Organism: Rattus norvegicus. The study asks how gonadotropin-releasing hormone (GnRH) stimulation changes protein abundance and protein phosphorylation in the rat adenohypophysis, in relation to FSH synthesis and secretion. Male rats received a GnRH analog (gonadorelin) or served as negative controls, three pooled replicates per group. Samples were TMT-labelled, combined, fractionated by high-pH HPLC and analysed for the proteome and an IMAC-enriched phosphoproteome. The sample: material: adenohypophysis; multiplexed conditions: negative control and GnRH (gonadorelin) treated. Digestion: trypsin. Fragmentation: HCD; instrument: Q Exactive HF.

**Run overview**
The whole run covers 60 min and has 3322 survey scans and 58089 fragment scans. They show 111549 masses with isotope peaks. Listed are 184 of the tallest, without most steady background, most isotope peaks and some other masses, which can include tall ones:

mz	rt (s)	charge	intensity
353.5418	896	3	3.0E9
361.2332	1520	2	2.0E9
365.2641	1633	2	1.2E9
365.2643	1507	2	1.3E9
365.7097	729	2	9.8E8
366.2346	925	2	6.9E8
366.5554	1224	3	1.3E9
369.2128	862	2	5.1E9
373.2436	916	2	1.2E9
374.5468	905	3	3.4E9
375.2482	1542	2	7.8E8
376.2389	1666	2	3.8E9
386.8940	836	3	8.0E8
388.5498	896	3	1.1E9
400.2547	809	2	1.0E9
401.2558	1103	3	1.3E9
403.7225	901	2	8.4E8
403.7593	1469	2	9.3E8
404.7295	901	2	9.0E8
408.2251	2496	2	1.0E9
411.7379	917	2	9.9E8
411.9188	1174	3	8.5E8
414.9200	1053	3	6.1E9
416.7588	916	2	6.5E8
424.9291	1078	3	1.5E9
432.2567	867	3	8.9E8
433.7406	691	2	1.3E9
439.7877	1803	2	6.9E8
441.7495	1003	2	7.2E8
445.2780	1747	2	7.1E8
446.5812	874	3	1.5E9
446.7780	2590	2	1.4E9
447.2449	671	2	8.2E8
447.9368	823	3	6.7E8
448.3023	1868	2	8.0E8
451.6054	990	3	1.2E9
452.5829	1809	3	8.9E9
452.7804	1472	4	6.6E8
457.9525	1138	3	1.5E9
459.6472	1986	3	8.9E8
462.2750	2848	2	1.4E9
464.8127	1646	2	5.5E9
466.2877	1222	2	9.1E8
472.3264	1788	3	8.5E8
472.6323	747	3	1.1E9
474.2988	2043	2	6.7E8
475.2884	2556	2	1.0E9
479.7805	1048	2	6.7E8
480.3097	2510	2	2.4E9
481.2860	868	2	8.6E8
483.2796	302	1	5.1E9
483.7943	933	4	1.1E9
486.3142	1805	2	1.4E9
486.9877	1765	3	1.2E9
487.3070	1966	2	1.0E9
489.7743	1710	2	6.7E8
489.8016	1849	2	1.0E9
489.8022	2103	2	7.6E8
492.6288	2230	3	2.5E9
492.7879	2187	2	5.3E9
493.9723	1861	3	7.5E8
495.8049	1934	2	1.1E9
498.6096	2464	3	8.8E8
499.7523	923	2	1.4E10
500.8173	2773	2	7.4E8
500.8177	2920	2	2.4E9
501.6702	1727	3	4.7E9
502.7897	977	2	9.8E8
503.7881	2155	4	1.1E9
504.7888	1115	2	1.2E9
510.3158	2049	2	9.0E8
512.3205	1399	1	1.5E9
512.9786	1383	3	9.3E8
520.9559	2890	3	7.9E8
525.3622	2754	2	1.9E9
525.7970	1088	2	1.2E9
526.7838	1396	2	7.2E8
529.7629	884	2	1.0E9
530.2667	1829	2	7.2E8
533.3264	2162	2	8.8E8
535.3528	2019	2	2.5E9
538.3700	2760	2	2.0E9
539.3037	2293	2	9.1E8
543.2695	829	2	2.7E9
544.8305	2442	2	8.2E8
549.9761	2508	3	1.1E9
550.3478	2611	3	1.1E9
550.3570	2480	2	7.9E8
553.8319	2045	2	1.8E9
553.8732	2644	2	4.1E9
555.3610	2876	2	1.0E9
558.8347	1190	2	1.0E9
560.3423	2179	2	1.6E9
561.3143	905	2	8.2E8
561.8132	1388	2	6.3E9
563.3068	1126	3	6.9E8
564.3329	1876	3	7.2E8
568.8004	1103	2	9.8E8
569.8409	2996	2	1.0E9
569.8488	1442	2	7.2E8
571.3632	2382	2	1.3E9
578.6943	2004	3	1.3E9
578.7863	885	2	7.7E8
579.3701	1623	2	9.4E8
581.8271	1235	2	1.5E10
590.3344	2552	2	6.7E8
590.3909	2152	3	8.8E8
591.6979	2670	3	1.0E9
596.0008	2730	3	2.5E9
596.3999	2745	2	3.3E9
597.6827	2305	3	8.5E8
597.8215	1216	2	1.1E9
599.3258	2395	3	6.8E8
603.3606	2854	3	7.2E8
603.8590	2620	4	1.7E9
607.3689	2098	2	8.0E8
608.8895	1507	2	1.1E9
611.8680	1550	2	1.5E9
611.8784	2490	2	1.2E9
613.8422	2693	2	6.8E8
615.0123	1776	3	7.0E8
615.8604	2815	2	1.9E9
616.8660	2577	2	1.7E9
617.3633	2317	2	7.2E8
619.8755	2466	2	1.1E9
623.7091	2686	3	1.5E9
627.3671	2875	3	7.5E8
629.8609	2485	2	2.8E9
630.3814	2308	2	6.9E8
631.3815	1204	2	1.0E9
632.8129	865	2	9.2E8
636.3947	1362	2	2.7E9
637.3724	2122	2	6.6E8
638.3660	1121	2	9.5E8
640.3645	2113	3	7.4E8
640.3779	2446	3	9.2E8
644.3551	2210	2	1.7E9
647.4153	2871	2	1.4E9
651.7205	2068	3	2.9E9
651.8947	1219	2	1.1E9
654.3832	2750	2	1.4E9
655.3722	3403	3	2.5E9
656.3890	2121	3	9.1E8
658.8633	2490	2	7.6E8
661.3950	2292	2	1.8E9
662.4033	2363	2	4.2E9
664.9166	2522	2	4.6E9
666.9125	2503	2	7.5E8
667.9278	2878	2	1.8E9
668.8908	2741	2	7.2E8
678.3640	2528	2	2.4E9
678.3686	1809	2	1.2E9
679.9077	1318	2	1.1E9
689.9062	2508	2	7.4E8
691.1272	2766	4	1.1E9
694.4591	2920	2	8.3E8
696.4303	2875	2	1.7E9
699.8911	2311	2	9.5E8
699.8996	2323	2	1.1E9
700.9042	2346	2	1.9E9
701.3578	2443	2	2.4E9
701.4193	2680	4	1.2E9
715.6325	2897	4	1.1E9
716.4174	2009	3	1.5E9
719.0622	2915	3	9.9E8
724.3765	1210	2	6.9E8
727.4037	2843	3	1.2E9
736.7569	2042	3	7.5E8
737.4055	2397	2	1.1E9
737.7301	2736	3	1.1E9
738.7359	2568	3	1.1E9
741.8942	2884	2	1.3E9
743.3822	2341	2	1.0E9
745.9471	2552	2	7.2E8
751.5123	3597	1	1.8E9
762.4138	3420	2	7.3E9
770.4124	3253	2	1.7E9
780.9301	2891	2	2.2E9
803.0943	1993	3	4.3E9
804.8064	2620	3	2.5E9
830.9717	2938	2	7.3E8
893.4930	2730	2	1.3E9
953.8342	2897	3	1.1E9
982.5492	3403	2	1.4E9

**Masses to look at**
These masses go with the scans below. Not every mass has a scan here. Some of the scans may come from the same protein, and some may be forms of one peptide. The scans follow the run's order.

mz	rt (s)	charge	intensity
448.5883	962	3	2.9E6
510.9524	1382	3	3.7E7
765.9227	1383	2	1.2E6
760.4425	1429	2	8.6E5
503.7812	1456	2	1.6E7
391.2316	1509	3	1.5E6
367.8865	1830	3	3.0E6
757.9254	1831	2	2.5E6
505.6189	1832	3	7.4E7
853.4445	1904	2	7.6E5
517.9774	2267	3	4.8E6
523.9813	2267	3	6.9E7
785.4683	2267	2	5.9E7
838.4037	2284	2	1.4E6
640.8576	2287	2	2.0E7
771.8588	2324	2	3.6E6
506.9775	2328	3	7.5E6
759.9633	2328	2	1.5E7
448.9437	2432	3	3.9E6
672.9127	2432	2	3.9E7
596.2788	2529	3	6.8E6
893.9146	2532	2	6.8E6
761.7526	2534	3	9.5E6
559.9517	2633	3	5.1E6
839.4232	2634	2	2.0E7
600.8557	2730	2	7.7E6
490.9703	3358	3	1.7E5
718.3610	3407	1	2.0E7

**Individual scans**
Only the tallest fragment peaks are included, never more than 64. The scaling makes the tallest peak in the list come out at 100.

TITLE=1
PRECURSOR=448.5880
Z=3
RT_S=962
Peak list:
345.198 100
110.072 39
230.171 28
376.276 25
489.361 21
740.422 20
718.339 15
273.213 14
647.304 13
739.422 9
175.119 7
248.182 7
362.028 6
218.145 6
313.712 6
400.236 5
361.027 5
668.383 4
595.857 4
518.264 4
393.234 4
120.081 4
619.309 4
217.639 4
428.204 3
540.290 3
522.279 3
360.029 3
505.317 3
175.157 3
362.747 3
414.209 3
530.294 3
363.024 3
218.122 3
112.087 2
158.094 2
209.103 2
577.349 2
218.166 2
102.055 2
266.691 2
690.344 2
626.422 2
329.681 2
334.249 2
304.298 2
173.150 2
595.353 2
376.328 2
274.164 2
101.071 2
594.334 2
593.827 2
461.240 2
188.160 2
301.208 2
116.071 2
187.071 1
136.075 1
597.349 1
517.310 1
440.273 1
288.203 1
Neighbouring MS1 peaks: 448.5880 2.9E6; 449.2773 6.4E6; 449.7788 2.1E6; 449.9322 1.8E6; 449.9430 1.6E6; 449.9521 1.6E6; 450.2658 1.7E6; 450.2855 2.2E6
Interpreted peaks:
| m/z | ion |
|---|---|
| 376.276 | y1+ |
| 489.361 | y2+ |
| 626.422 | y3+ |
| 313.712 | y3++ |
| 522.279 | y7++ |
| 301.208 | b1+ |
| 461.240 | b2+ |
| 518.264 | b3+ |
| 647.304 | b4+ |
| 718.339 | b5+ |
| 428.204 | b6++ |
| 273.213 | a1+ |
| 619.309 | a4+ |
| 690.344 | a5+ |
| 102.055 | imm(E) |
| 110.072 | imm(H) |
| 230.171 | tag ion |
Sequence: (tmt)-AC(cam)GEAHLK(tmt) - 99%
From: deoxyribose-phosphate aldolase (Dera, F1M1H0)

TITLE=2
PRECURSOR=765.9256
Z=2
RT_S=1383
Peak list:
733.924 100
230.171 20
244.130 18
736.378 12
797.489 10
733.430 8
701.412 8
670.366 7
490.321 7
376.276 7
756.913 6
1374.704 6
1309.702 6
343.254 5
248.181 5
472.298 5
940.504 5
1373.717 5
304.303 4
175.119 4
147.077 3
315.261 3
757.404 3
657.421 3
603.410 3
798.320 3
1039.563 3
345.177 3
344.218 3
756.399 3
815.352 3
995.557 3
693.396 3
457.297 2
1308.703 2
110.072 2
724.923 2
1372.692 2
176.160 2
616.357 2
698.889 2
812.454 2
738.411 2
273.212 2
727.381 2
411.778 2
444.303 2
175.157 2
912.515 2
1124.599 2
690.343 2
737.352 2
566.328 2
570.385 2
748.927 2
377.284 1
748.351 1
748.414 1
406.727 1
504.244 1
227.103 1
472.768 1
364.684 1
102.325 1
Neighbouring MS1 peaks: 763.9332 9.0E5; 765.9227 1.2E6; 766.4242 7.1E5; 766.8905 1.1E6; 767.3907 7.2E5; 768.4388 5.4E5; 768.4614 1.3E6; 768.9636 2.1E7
Interpreted peaks:
| m/z | ion |
|---|---|
| 376.276 | y1+ |
| 490.321 | y2+ |
| 603.410 | y3+ |
| 797.489 | y5+ |
| 912.515 | y6+ |
| 343.254 | b1+ |
| 472.298 | b2+ |
| 995.557 | y7-CH4SO+ |
| 1124.599 | y8-CH4SO+ |
| 670.366 | b4-CH4SO+ |
| 727.381 | b5-CH4SO+ |
| 315.261 | a1+ |
| 444.303 | a2+ |
| 733.924 | prec-CH4SO++ |
| 756.913 | prec-H2O++ |
| 757.404 | prec-NH3++ |
| 110.072 | imm(H) |
| 230.171 | tag ion |
Sequence: (tmt)-LEM(ox)DGHLNK(tmt) - 99%
From: 45 kDa calcium-binding protein (Sdf4, Q91ZS3)

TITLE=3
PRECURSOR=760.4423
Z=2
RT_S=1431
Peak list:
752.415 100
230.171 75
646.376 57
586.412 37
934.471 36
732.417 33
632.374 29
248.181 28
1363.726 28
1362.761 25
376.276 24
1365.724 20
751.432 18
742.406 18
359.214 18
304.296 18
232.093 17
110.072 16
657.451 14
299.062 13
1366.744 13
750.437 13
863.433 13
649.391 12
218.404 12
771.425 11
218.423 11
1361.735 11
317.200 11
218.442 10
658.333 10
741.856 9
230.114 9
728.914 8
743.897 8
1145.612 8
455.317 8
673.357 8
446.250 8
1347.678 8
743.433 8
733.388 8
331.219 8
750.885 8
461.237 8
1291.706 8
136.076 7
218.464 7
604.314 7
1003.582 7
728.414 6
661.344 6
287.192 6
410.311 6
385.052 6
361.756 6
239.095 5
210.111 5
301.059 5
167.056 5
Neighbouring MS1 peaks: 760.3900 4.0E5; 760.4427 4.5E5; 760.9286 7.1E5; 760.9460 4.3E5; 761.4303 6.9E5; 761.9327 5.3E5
Interpreted peaks:
| m/z | ion |
|---|---|
| 376.276 | y1+ |
| 586.412 | y3+ |
| 657.451 | y4+ |
| 317.200 | b1+ |
| 446.250 | b2+ |
| 604.314 | b4+ |
| 863.433 | b7+ |
| 934.471 | b8+ |
| 751.432 | prec-H2O++ |
| 230.171 | tag ion |
Sequence: (tmt)-SEASTSAAPLK(tmt) - 99%
From: Peroxisomal biogenesis factor 26 (Pex26, A6ILB8)

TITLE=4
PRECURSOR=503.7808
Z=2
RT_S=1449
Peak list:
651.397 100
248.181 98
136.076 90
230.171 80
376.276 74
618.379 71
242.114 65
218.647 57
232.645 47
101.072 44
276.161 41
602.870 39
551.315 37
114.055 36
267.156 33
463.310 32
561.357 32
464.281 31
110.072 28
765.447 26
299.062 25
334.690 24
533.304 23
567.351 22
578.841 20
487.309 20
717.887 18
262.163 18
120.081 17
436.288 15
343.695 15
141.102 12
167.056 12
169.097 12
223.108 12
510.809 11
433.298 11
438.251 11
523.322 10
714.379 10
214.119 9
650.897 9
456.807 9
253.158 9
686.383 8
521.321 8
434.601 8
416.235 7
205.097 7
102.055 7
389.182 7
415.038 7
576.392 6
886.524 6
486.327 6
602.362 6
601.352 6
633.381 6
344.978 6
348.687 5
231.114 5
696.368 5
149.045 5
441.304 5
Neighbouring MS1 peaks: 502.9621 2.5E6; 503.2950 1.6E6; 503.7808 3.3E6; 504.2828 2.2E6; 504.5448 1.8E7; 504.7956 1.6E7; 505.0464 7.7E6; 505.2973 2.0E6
Interpreted peaks:
| m/z | ion |
|---|---|
| 376.276 | y1+ |
| 561.357 | y3+ |
| 618.379 | y4+ |
| 765.447 | y5+ |
| 114.055 | b1+ |
| 242.114 | b2+ |
| 389.182 | b3+ |
| 486.327 | y2-H2O+ |
| 487.309 | y2-NH3+ |
| 601.352 | y4-NH3+ |
| 214.119 | a2+ |
| 101.072 | imm(Q) |
| 120.081 | imm(F) |
| 230.171 | tag ion |
Sequence: (ac)-AQFGGQK(tmt) - 99%
From: Cell division cycle and apoptosis regulator protein 1 (Ccar1, D4A2P1)

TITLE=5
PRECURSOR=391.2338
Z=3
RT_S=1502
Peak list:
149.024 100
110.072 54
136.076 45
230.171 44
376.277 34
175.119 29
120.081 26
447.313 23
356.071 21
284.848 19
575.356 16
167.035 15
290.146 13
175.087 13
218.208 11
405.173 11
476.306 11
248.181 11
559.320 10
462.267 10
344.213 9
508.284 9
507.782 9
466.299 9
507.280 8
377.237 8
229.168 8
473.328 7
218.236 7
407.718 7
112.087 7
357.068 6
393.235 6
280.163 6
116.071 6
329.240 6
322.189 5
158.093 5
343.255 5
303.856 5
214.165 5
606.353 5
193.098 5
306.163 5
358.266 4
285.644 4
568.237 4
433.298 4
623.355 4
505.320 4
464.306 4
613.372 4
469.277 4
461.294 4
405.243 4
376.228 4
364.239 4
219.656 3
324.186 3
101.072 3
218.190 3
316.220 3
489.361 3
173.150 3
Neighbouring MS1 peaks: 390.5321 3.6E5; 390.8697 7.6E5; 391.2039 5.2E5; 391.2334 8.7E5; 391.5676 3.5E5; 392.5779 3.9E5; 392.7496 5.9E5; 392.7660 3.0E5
Interpreted peaks:
| m/z | ion |
|---|---|
| 175.119 | y1+ |
| 462.267 | y4+ |
| 559.320 | y5+ |
| 280.163 | y5++ |
| 377.237 | b1+ |
| 476.306 | b2+ |
| 613.372 | b3+ |
| 158.093 | y1-NH3+ |
| 110.072 | imm(H) |
| 112.087 | imm(R-NH3) |
| 120.081 | imm(F) |
| 230.171 | tag ion |
Sequence: (tmt)-FVHPSLSR - 90%
From: Receptor expression-enhancing protein 4 (Reep4, Q4QQW1)

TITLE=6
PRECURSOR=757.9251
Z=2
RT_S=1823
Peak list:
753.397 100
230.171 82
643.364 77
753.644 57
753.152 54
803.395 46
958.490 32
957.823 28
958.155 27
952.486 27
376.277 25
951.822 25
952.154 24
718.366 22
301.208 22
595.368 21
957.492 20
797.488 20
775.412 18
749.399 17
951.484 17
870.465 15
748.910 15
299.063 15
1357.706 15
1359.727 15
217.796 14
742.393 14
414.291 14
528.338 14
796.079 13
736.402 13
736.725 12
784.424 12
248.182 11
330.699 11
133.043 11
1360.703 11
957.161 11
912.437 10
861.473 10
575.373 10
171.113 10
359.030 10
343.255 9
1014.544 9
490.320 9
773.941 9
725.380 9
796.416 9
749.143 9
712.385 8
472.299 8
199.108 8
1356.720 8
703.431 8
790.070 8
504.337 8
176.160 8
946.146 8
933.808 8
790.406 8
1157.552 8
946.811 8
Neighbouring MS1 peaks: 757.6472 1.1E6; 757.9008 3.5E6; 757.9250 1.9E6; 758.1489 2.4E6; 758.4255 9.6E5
Relative to scan 2, the neutral mass is about 16.00 Da lighter. Recurring here: that scan's b1+, b2+, y1+, y2+ and y5+.
Interpreted peaks:
| m/z | ion |
|---|---|
| 376.277 | y1+ |
| 490.320 | y2+ |
| 797.488 | y5+ |
| 343.255 | b1+ |
| 472.299 | b2+ |
| 718.366 | b4+ |
| 230.171 | tag ion |
Sequence: (tmt)-LEMDGHLNK(tmt) - 90%
From: 45 kDa calcium-binding protein (Sdf4, Q91ZS3)

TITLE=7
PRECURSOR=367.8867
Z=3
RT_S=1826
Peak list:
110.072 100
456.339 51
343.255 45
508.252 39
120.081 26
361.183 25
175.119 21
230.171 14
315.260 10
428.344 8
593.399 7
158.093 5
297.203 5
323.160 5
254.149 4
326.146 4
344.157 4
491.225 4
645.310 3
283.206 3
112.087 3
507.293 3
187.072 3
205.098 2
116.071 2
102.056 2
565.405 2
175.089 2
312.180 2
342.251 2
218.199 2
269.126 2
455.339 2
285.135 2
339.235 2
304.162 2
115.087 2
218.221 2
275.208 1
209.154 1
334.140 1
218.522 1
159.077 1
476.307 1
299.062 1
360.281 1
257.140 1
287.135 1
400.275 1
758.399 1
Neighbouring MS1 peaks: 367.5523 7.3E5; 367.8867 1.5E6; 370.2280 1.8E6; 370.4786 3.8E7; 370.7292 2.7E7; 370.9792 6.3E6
Interpreted peaks:
| m/z | ion |
|---|---|
| 175.119 | y1+ |
| 304.162 | y2+ |
| 361.183 | y3+ |
| 508.252 | y4+ |
| 645.310 | y5+ |
| 323.160 | y5++ |
| 758.399 | y6+ |
| 343.255 | b1+ |
| 456.339 | b2+ |
| 593.399 | b3+ |
| 297.203 | b3++ |
| 158.093 | y1-NH3+ |
| 287.135 | y2-NH3+ |
| 344.157 | y3-NH3+ |
| 491.225 | y4-NH3+ |
| 315.260 | a1+ |
| 428.344 | a2+ |
| 565.405 | a3+ |
| 159.077 | internal GE-CO |
| 187.072 | internal GE |
| 205.098 | internal FG |
| 257.140 | internal HF-CO |
| 285.135 | internal HF |
| 334.140 | internal FGE |
| 102.056 | imm(E) |
| 110.072 | imm(H) |
| 112.087 | imm(R-NH3) |
| 120.081 | imm(F) |
| 230.171 | tag ion |
Sequence: (tmt)-LIHFGER with an M+1 precursor - 99%
From: Teneurin transmembrane protein 3 (Tenm3, A0ABK0M886)

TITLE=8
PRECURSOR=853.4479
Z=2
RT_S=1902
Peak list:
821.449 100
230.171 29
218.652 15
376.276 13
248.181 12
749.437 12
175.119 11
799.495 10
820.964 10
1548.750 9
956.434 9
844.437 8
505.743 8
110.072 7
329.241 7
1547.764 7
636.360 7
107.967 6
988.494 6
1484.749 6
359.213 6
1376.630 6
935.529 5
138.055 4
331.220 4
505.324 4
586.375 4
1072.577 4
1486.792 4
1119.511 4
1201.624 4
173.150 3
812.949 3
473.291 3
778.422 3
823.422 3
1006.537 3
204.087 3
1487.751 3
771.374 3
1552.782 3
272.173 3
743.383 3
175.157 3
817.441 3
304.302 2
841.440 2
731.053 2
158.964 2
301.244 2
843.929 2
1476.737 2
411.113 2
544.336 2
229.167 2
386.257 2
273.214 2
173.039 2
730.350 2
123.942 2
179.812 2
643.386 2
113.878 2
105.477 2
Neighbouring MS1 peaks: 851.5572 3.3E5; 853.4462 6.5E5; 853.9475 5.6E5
Interpreted peaks:
| m/z | ion |
|---|---|
| 376.276 | y1+ |
| 505.324 | y2+ |
| 636.360 | y3+ |
| 749.437 | y4+ |
| 935.529 | y5+ |
| 1072.577 | y6+ |
| 359.213 | b1+ |
| 771.374 | b4+ |
| 1006.537 | b6-CH4SO+ |
| 331.220 | a1+ |
| 821.449 | prec-CH4SO++ |
| 844.437 | prec-H2O++ |
| 110.072 | imm(H) |
| 230.171 | tag ion |
Sequence: (tmt)-EM(ox)QHWIMEK(tmt) - 99%
From: 45 kDa calcium-binding protein (Sdf4, Q91ZS3)

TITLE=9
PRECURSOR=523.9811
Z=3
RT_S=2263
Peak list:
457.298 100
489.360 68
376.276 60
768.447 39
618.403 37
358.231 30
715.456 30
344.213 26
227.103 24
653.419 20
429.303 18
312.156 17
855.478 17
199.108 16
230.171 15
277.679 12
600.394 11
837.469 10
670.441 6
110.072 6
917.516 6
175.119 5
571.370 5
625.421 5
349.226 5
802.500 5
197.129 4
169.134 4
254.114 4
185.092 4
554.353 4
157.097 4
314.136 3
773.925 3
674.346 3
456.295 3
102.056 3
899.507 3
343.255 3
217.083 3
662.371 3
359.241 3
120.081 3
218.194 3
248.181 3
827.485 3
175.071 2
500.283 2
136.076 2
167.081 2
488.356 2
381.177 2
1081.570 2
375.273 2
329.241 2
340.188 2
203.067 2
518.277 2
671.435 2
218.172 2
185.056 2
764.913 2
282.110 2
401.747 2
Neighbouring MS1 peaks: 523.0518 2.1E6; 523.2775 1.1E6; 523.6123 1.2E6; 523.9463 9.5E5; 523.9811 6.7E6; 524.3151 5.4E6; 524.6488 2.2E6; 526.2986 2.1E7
Interpreted peaks:
| m/z | ion |
|---|---|
| 376.276 | y1+ |
| 489.360 | y2+ |
| 618.403 | y3+ |
| 715.456 | y4+ |
| 358.231 | y4++ |
| 401.747 | y5++ |
| 917.516 | y6+ |
| 344.213 | b1+ |
| 457.298 | b2+ |
| 554.353 | b3+ |
| 653.419 | b4+ |
| 768.447 | b5+ |
| 855.478 | b6+ |
| 1081.570 | b8+ |
| 600.394 | y3-H2O+ |
| 349.226 | y4-H2O++ |
| 899.507 | y6-H2O+ |
| 500.283 | y7-NH3++ |
| 837.469 | b6-H2O+ |
| 429.303 | a2+ |
| 625.421 | a4+ |
| 827.485 | a6+ |
| 157.097 | internal SP-CO |
| 167.081 | internal SP-H2O |
| 169.134 | internal PV-CO |
| 175.071 | internal DS-CO |
| 185.056 | internal DS-H2O |
| 185.092 | internal SP |
| 197.129 | internal PV |
| 199.108 | internal PE-CO |
| 203.067 | internal DS |
| 227.103 | internal PE |
| 312.156 | internal PVD |
| 314.136 | internal SPE |
| 340.188 | internal PEL |
| 102.056 | imm(E) |
| 230.171 | tag ion |
Sequence: (tmt)-NIPVDSPELK(tmt) - 99%
From: T-kininogen 2 (P08932) (or a close relative)

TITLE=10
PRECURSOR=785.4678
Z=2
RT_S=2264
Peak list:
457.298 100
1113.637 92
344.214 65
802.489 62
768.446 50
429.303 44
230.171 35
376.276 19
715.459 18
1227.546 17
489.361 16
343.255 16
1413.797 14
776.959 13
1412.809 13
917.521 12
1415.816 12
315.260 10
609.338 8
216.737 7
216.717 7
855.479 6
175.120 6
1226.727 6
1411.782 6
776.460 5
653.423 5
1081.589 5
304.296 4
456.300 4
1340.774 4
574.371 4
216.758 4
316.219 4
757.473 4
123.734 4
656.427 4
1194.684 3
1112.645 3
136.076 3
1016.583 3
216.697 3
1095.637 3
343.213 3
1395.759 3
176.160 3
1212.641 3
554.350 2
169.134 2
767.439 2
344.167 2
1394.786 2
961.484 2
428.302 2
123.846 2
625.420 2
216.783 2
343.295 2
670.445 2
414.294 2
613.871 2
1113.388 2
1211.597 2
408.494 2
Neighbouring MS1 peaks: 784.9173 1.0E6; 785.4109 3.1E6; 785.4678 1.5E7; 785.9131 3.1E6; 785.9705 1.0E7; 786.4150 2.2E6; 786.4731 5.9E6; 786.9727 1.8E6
The same neutral mass as scan 9, in a different charge state and at about the same time. Shared peaks include that scan's b3+, b4+, b5+, b6+, y1+, y2+, y4+ and y6+.
Interpreted peaks:
| m/z | ion |
|---|---|
| 376.276 | y1+ |
| 489.361 | y2+ |
| 715.459 | y4+ |
| 802.489 | y5+ |
| 917.521 | y6+ |
| 1016.583 | y7+ |
| 1113.637 | y8+ |
| 1226.727 | y9+ |
| 613.871 | y9++ |
| 344.214 | b1+ |
| 457.298 | b2+ |
| 554.350 | b3+ |
| 653.423 | b4+ |
| 768.446 | b5+ |
| 855.479 | b6+ |
| 1095.637 | y8-H2O+ |
| 316.219 | a1+ |
| 429.303 | a2+ |
| 625.420 | a4+ |
| 776.460 | prec-H2O++ |
| 776.959 | prec-NH3++ |
| 230.171 | tag ion |
Sequence: (tmt)-NIPVDSPELK(tmt) - 99%
From: T-kininogen 2 (P08932) (or a close relative)

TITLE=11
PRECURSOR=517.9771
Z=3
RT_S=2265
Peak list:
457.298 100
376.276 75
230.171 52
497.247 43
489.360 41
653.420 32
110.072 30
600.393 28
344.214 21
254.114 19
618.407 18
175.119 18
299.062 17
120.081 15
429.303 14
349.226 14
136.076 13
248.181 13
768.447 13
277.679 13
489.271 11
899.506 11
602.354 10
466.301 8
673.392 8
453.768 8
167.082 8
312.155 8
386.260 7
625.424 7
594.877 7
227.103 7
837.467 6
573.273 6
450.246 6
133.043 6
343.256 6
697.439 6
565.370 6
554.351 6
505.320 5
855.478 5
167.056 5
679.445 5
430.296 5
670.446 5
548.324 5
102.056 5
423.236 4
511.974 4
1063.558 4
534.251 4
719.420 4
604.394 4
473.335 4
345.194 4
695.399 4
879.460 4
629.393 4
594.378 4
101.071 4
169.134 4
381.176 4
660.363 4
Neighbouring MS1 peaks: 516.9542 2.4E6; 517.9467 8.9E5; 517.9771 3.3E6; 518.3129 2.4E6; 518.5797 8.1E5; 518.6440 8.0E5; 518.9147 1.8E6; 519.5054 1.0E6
Relative to scan 10, the neutral mass is about 18.01 Da lighter. Recurring here: scan 10's b1+, b2+, b3+, b4+, b5+, b6+, y1+ and y2+. Moved by the same mass: scan 10's y4+ to 697.439, y6+ to 899.506.
Interpreted peaks:
| m/z | ion |
|---|---|
| 376.276 | y1+ |
| 489.360 | y2+ |
| 600.393 | y3+ |
| 697.439 | y4+ |
| 349.226 | y4++ |
| 899.506 | y6+ |
| 344.214 | b1+ |
| 457.298 | b2+ |
| 554.351 | b3+ |
| 653.420 | b4+ |
| 768.447 | b5+ |
| 855.478 | b6+ |
| 1063.558 | b8+ |
| 837.467 | b6-H2O+ |
| 429.303 | a2+ |
| 625.424 | a4+ |
| 511.974 | prec-H2O+++ |
| 312.155 | internal PVD |
| 230.171 | tag ion |
Sequence: (tmt)-NIPVDSPE(-h2o)LK(tmt) - 80%
From: T-kininogen 2 (P08932) (or a close relative), if the peptide is right

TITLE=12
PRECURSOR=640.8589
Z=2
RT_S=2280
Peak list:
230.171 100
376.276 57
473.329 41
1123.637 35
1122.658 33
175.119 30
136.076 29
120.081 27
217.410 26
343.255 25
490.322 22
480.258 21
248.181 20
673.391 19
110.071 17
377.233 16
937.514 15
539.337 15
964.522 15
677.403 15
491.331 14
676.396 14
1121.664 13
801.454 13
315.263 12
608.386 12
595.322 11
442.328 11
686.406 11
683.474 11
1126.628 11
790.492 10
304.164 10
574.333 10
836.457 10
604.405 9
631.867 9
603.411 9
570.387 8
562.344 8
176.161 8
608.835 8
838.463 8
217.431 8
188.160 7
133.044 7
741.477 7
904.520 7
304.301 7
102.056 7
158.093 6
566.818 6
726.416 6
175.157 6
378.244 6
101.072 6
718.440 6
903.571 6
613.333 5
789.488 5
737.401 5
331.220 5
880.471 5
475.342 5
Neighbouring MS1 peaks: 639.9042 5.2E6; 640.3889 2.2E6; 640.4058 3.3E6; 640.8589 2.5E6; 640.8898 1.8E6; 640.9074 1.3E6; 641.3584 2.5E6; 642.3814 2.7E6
Interpreted peaks:
| m/z | ion |
|---|---|
| 175.119 | y1+ |
| 480.258 | y4+ |
| 331.220 | b1+ |
| 801.454 | b5+ |
| 158.093 | y1-NH3+ |
| 102.056 | imm(E) |
| 120.081 | imm(F) |
| 230.171 | tag ion |
Sequence: (tmt)-TLLEDGTFR - 90%
From: NmrA-like family domain-containing protein 1 (RGD1311451_predicted, A6K4R6)

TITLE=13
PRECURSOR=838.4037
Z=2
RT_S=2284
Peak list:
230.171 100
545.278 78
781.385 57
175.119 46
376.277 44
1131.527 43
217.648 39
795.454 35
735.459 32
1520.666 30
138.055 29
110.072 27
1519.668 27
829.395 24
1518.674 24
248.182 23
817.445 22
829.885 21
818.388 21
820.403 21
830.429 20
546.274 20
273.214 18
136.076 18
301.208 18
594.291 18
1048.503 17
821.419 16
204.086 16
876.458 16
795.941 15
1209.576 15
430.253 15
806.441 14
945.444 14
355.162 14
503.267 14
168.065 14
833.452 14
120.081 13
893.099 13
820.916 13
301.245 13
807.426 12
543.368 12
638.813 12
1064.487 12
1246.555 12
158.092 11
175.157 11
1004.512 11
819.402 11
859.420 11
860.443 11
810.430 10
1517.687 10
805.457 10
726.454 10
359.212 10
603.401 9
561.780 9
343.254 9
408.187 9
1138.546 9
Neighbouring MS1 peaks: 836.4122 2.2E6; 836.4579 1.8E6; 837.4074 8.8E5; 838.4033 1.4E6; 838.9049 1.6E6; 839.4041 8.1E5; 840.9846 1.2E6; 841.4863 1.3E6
Interpreted peaks:
| m/z | ion |
|---|---|
| 175.119 | y1+ |
| 945.444 | y8+ |
| 1131.527 | y9+ |
| 1246.555 | y10+ |
| 301.208 | b1+ |
| 430.253 | b2+ |
| 545.278 | b3+ |
| 818.388 | b5+ |
| 158.092 | y1-NH3+ |
| 408.187 | y3-NH3+ |
| 273.214 | a1+ |
| 829.395 | prec-H2O++ |
| 829.885 | prec-NH3++ |
| 120.081 | imm(F) |
| 136.076 | imm(Y) |
| 230.171 | tag ion |
Sequence: (tmt)-AEDWSFGTQSYR - 99%
From: BCLAF1 and THRAP3 family member 3 (Bclaf3, B2GUW9)

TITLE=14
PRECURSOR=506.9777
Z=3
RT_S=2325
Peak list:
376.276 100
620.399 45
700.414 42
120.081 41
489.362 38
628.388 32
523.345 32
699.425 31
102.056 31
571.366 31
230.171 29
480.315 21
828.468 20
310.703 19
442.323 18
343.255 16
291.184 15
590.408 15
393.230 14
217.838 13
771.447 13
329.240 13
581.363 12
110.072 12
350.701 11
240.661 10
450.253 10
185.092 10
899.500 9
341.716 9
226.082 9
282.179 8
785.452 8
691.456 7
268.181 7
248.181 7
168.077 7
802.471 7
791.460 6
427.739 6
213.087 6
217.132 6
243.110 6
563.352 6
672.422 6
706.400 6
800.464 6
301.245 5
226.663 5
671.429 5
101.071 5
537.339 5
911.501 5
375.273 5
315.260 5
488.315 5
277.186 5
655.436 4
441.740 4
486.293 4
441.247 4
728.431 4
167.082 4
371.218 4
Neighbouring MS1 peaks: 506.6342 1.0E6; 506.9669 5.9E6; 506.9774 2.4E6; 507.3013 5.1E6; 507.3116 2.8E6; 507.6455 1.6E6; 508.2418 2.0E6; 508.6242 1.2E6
Interpreted peaks:
| m/z | ion |
|---|---|
| 376.276 | y1+ |
| 489.362 | y2+ |
| 590.408 | y3+ |
| 691.456 | y4+ |
| 329.240 | b1+ |
| 442.323 | b2+ |
| 571.366 | b3+ |
| 628.388 | b4+ |
| 699.425 | b5+ |
| 828.468 | b6+ |
| 911.501 | b7-H2O+ |
| 301.245 | a1+ |
| 671.429 | a5+ |
| 102.056 | imm(E) |
| 230.171 | tag ion |
Sequence: (tmt)-VLEGAETTLK(tmt) - 99%
From: Haloacid dehalogenase-like hydrolase domain-containing protein 3 (Hdhd3, A6J7V3)
Probably co-isolated: (tmt)-LHTFGNPFK(tmt)/3 at m/z 506.97, with b2+ 480.315, y2+ 523.345, b3+ 581.363, y3+ 620.399, b4+ 728.431, b5+ 785.452, y5+ 791.460, b6+ 899.500

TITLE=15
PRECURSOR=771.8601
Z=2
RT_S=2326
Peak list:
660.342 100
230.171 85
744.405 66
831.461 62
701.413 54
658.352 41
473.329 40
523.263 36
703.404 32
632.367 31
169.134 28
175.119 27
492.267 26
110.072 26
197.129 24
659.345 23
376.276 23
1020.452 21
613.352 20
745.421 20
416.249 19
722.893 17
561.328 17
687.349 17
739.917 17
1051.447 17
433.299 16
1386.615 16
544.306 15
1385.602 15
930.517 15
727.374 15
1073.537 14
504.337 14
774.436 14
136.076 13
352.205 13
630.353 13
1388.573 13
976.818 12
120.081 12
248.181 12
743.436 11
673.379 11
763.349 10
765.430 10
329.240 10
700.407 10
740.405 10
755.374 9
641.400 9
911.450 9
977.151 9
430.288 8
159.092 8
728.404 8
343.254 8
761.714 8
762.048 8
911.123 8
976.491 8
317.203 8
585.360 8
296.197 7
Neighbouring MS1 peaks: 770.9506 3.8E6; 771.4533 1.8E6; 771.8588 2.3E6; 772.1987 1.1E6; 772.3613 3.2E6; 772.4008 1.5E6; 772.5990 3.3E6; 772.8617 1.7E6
Interpreted peaks:
| m/z | ion |
|---|---|
| 175.119 | y1+ |
| 523.263 | y4+ |
| 1051.447 | y8+ |
| 492.267 | b2+ |
| 1020.452 | b6+ |
| 763.349 | prec-NH3++ |
| 120.081 | imm(F) |
| 136.076 | imm(Y) |
| 230.171 | tag ion |
Sequence: (tmt)-FDYSYDNSFR - 90%
From: Teneurin transmembrane protein 3 (Tenm3, A0ABK0M886)

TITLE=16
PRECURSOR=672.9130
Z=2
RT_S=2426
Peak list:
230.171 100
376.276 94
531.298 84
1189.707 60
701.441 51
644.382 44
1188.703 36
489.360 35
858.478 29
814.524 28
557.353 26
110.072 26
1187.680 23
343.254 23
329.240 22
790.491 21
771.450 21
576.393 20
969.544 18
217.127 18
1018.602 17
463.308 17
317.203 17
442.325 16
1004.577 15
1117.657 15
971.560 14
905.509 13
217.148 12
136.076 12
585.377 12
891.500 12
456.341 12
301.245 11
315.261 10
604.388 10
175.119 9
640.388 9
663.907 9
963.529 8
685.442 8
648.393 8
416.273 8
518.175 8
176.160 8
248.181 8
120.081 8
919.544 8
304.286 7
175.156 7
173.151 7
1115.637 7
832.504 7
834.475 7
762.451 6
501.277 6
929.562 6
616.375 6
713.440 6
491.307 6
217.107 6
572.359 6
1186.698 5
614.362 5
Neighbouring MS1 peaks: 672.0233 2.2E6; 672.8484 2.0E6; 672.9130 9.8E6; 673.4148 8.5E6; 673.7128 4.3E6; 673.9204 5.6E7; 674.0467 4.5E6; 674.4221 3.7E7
Interpreted peaks:
| m/z | ion |
|---|---|
| 376.276 | y1+ |
| 604.388 | y3+ |
| 701.441 | y4+ |
| 317.203 | b1+ |
| 644.382 | b4+ |
| 969.544 | b7+ |
| 663.907 | prec-H2O++ |
| 230.171 | tag ion |
Sequence: (tmt)-SEVVPVEK(tmt) - 45%
From: Activating transcription factor 7 interacting protein 2 (Atf7ip2, A0A8I5ZM83), if the peptide is right

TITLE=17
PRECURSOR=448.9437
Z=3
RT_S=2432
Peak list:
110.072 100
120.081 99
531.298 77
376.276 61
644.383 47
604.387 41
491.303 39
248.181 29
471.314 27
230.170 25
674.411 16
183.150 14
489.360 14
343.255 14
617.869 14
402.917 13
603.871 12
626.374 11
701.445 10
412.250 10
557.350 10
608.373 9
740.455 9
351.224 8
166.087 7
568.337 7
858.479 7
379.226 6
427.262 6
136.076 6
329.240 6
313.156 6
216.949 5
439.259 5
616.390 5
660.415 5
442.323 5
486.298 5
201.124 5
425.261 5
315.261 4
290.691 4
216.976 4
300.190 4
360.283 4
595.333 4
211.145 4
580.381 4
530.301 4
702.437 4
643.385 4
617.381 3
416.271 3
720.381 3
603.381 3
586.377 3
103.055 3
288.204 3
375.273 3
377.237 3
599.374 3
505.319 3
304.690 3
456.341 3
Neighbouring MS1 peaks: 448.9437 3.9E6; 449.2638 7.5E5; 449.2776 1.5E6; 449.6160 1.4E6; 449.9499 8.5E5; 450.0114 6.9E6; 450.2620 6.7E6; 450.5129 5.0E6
Interpreted peaks:
| m/z | ion |
|---|---|
| 376.276 | y1+ |
| 505.319 | y2+ |
| 604.387 | y3+ |
| 701.445 | y4+ |
| 351.224 | y4++ |
| 644.383 | b4+ |
| 586.377 | y3-H2O+ |
| 626.374 | b4-H2O+ |
| 616.390 | a4+ |
| 230.170 | tag ion |
Sequence: (tmt)-SEVVPVEK(tmt) - 45%
From: Activating transcription factor 7 interacting protein 2 (Atf7ip2, A0A8I5ZM83), if the peptide is right

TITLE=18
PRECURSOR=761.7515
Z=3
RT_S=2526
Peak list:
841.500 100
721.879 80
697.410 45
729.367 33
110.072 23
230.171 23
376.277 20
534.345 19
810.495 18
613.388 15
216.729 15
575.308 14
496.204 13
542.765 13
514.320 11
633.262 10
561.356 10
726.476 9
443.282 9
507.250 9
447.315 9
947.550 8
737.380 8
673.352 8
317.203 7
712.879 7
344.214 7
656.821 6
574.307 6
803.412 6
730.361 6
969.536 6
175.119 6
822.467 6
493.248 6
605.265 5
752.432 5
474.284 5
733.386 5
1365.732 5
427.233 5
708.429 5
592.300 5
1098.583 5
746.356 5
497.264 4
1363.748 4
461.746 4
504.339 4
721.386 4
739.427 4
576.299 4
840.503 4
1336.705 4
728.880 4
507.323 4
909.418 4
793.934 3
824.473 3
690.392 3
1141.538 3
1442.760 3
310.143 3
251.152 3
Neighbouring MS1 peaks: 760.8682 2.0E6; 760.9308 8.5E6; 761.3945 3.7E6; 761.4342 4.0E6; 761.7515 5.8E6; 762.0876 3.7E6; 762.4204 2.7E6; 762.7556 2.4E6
Interpreted peaks:
| m/z | ion |
|---|---|
| 376.277 | y1+ |
| 447.315 | y2+ |
| 534.345 | y3+ |
| 697.410 | y4+ |
| 810.495 | y5+ |
| 947.550 | y6+ |
| 474.284 | y6++ |
| 673.352 | y10++ |
| 1442.760 | y11+ |
| 721.879 | y11++ |
| 344.214 | b1+ |
| 443.282 | b2+ |
| 514.320 | b3+ |
| 613.388 | b4+ |
| 726.476 | b5+ |
| 841.500 | b6+ |
| 1336.705 | b11+ |
| 737.380 | b12++ |
| 793.934 | b13++ |
| 712.879 | y11-H2O++ |
| 824.473 | b6-NH3+ |
| 251.152 | internal HL |
| 310.143 | internal DPP |
| 496.204 | internal PPDAD |
| 633.262 | internal PPDADH |
| 110.072 | imm(H) |
| 230.171 | tag ion |
Sequence: (tmt)-NVAVLDPPDADHLYSAK(tmt) - 99%
From: Cell division cycle and apoptosis regulator protein 1 (Ccar1, D4A2P1)

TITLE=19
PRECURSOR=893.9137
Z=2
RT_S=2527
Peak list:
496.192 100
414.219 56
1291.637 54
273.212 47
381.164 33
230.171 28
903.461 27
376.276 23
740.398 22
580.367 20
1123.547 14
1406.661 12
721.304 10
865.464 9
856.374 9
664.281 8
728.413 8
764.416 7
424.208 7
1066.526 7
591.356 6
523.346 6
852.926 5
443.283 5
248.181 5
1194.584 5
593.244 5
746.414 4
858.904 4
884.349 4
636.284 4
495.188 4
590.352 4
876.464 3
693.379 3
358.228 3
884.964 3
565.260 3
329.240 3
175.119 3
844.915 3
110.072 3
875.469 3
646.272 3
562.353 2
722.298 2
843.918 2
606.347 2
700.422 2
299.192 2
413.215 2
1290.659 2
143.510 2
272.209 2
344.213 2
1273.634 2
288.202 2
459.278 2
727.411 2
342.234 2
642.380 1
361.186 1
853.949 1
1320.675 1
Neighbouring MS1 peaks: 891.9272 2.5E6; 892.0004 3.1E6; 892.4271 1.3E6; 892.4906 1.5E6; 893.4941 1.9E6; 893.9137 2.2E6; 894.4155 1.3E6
Interpreted peaks:
| m/z | ion |
|---|---|
| 376.276 | y1+ |
| 523.346 | y2+ |
| 580.367 | y3+ |
| 740.398 | y4+ |
| 903.461 | y5+ |
| 1066.526 | y6+ |
| 1123.547 | y7+ |
| 1194.584 | y8+ |
| 1291.637 | y9+ |
| 1406.661 | y10+ |
| 381.164 | b1+ |
| 496.192 | b2+ |
| 593.244 | b3+ |
| 664.281 | b4+ |
| 721.304 | b5+ |
| 562.353 | y3-H2O+ |
| 646.272 | b4-H2O+ |
| 636.284 | a4+ |
| 230.171 | tag ion |
Sequence: (tmt)-C(triox)DPAGYYC(cam)GFK(tmt) - 90%
From: Proteasome subunit alpha type-6 (Psma6, P60901)

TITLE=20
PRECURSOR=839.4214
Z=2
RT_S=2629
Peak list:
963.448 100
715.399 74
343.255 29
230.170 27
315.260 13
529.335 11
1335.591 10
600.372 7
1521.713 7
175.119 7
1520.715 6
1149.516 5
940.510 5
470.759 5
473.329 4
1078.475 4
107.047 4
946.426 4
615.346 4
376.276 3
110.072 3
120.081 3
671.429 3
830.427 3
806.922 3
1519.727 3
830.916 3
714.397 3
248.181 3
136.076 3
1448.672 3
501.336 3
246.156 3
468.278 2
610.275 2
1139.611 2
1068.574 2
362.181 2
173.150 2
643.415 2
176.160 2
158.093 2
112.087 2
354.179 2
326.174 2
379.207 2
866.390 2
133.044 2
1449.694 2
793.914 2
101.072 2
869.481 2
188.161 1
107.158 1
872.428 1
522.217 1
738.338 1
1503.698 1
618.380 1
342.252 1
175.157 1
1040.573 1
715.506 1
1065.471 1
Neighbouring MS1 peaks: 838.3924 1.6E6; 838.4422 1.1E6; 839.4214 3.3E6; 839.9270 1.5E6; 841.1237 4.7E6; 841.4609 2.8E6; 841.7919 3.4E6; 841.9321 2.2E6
Interpreted peaks:
| m/z | ion |
|---|---|
| 175.119 | y1+ |
| 379.207 | y3+ |
| 610.275 | y5+ |
| 738.338 | y6+ |
| 866.390 | y8+ |
| 963.448 | y9+ |
| 1078.475 | y10+ |
| 1149.516 | y11+ |
| 1335.591 | y12+ |
| 343.255 | b1+ |
| 529.335 | b2+ |
| 600.372 | b3+ |
| 715.399 | b4+ |
| 869.481 | b6+ |
| 940.510 | b7+ |
| 1068.574 | b8+ |
| 1139.611 | b9+ |
| 158.093 | y1-NH3+ |
| 362.181 | y3-NH3+ |
| 522.217 | y4-NH3+ |
| 946.426 | y9-NH3+ |
| 315.260 | a1+ |
| 501.336 | a2+ |
| 1040.573 | a8+ |
| 830.427 | prec-H2O++ |
| 830.916 | prec-NH3++ |
| 354.179 | internal PGAQ |
| 101.072 | imm(Q) |
| 112.087 | imm(R-NH3) |
| 120.081 | imm(F) |
| 133.044 | imm(C(cam)) |
| 230.170 | tag ion |
Sequence: (tmt)-LWADPGAQAC(cam)FGR - 99%
From: Guanine nucleotide-binding protein G(z) subunit alpha (Gnaz, P19627)

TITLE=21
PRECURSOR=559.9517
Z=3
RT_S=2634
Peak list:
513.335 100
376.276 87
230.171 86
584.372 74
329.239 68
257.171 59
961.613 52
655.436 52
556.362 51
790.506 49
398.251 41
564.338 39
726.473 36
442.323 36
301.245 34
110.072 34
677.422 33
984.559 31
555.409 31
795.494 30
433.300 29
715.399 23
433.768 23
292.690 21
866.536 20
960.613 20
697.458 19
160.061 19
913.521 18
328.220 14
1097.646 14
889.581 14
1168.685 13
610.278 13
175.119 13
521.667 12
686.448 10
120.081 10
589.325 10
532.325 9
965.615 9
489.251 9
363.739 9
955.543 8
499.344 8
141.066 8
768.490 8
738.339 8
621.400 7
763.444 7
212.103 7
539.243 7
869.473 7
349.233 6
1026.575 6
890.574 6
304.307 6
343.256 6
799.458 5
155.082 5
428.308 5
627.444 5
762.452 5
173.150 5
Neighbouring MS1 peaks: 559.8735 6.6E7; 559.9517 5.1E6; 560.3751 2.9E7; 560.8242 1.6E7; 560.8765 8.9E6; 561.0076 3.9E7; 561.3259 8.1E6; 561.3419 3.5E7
Same neutral mass as scan 20, at another charge and at about the same time. Recurring here: that scan's b1+, b4+, b6+, y1+, y5+ and y6+.
Interpreted peaks:
| m/z | ion |
|---|---|
| 175.119 | y1+ |
| 539.243 | y4+ |
| 610.278 | y5+ |
| 738.339 | y6+ |
| 343.256 | b1+ |
| 715.399 | b4+ |
| 869.473 | b6+ |
| 120.081 | imm(F) |
| 230.171 | tag ion |
Sequence: (tmt)-LWADPGAQAC(cam)FGR - 90%
From: Guanine nucleotide-binding protein G(z) subunit alpha (Gnaz, P19627)

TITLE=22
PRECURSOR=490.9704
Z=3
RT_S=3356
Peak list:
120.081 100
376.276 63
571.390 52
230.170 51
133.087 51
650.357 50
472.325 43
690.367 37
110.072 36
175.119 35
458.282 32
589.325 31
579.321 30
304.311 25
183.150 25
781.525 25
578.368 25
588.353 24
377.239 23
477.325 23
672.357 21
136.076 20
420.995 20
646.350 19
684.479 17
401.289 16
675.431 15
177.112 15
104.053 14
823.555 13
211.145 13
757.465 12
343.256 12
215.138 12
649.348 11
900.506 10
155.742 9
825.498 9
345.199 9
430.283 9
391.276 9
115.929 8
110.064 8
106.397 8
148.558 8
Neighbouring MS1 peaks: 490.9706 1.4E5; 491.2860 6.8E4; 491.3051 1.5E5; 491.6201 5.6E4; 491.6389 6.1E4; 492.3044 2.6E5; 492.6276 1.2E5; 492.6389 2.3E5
Interpreted peaks:
| m/z | ion |
|---|---|
| 175.119 | y1+ |
| 401.289 | y3+ |
| 472.325 | y4+ |
| 571.390 | y5+ |
| 684.479 | y6+ |
| 781.525 | y7+ |
| 391.276 | y7++ |
| 345.199 | b1+ |
| 458.282 | b2+ |
| 589.325 | b3+ |
| 690.367 | b4+ |
| 900.506 | b6+ |
| 672.357 | b4-H2O+ |
| 430.283 | a2+ |
| 104.053 | imm(M) |
| 230.170 | tag ion |
Sequence: (tmt)-DIMTPLVALLR - 99%
From: HEAT repeat-containing protein 3 (Heatr3, D3ZV81)

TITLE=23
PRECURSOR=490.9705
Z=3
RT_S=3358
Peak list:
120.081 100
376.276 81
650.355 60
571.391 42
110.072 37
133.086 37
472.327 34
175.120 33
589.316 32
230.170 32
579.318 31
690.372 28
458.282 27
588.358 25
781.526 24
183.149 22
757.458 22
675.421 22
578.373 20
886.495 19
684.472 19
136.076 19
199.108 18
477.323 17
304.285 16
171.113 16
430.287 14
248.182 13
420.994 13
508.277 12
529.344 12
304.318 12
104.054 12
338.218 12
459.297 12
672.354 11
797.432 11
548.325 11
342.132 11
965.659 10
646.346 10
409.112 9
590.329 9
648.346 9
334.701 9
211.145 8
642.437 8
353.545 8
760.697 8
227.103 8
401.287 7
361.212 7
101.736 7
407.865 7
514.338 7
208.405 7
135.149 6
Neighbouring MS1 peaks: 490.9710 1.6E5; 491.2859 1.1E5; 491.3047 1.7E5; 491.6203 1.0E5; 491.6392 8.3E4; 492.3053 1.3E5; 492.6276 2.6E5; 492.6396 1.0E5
The same precursor as scan 22 and at about the same time. Shared peaks include scan 22's b3+, b4+, y1+, y3+, y4+, y5+, y6+ and y7+.
Interpreted peaks:
| m/z | ion |
|---|---|
| 175.120 | y1+ |
| 401.287 | y3+ |
| 472.327 | y4+ |
| 571.391 | y5+ |
| 684.472 | y6+ |
| 781.526 | y7+ |
| 458.282 | b2+ |
| 589.316 | b3+ |
| 690.372 | b4+ |
| 672.354 | b4-H2O+ |
| 430.287 | a2+ |
| 104.054 | imm(M) |
| 230.170 | tag ion |
Sequence: (tmt)-DIMTPLVALLR - 99%
From: HEAT repeat-containing protein 3 (Heatr3, D3ZV81)
Probably co-isolated: (tmt)-MFAAFPTTK(tmt)/3 at m/z 491.28, with y1+ 376.276, y2+ 477.323, b2+ 508.277, y3+ 578.373, b3+ 579.318, b4+ 650.355, y4+ 675.421

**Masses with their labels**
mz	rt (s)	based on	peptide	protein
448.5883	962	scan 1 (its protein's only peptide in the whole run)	(tmt)-AC(cam)GEAHLK(tmt)	Dera (rests on one peptide)
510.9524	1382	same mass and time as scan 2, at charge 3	(tmt)-LEM(ox)DGHLNK(tmt)	Sdf4
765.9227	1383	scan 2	(tmt)-LEM(ox)DGHLNK(tmt)	Sdf4
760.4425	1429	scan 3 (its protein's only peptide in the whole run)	(tmt)-SEASTSAAPLK(tmt)	Pex26 (rests on one peptide)
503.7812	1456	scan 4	(ac)-AQFGGQK(tmt)	Ccar1
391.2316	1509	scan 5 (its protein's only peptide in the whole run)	(tmt)-FVHPSLSR	Reep4 (rests on one peptide)
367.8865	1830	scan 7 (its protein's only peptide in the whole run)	(tmt)-LIHFGER with an M+1 precursor	Tenm3 (rests on one peptide)
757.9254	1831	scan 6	(tmt)-LEMDGHLNK(tmt)	Sdf4
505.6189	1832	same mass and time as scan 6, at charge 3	(tmt)-LEMDGHLNK(tmt)	Sdf4
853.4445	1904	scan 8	(tmt)-EM(ox)QHWIMEK(tmt)	Sdf4
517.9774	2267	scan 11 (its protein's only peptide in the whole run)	(tmt)-NIPVDSPE(-h2o)LK(tmt) (uncertain)	T-kininogen 2 (P08932) (or a close relative), if the peptide is right (rests on one peptide)
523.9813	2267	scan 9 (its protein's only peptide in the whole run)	(tmt)-NIPVDSPELK(tmt)	T-kininogen 2 (P08932) (or a close relative) (rests on one peptide)
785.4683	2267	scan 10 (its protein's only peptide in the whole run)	(tmt)-NIPVDSPELK(tmt)	T-kininogen 2 (P08932) (or a close relative) (rests on one peptide)
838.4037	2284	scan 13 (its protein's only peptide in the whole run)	(tmt)-AEDWSFGTQSYR	Bclaf3 (rests on one peptide)
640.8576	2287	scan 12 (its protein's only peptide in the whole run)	(tmt)-TLLEDGTFR	NmrA-like family domain-containing protein 1 (A6K4R6) (rests on one peptide)
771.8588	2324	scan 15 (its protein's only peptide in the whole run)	(tmt)-FDYSYDNSFR	Tenm3 (rests on one peptide)
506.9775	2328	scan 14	(tmt)-VLEGAETTLK(tmt)	Hdhd3
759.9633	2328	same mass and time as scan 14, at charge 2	(tmt)-VLEGAETTLK(tmt)	Hdhd3
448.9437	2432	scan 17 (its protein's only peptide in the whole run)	(tmt)-SEVVPVEK(tmt) (only a guess)	Atf7ip2, if the peptide is right (rests on one peptide)
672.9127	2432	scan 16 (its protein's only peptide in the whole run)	(tmt)-SEVVPVEK(tmt) (only a guess)	Atf7ip2, if the peptide is right (rests on one peptide)
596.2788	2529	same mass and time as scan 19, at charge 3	(tmt)-C(triox)DPAGYYC(cam)GFK(tmt)	Psma6
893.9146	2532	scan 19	(tmt)-C(triox)DPAGYYC(cam)GFK(tmt)	Psma6
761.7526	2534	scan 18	(tmt)-NVAVLDPPDADHLYSAK(tmt)	Ccar1
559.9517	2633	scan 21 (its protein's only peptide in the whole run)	(tmt)-LWADPGAQAC(cam)FGR	Gnaz (rests on one peptide)
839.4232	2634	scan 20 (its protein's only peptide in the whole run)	(tmt)-LWADPGAQAC(cam)FGR	Gnaz (rests on one peptide)
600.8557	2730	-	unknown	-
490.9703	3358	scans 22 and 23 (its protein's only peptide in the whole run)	(tmt)-DIMTPLVALLR	Heatr3 (rests on one peptide)
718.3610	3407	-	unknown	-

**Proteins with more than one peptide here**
- Scans 2, 6 and 8: 2 peptides of 45 kDa calcium-binding protein (Sdf4, Q91ZS3). These scans cover residues 66-74 and 121-129 of its 361 residues.
- Scans 4 and 18: 2 peptides of Cell division cycle and apoptosis regulator protein 1 (Ccar1, D4A2P1). These scans cover residues 2-8 and 429-445 of its 1157 residues.
- Scans 7 and 15: 2 peptides of Teneurin transmembrane protein 3 (Tenm3, A0ABK0M886). These scans cover residues 2038-2047 and 2370-2376 of its 2720 residues.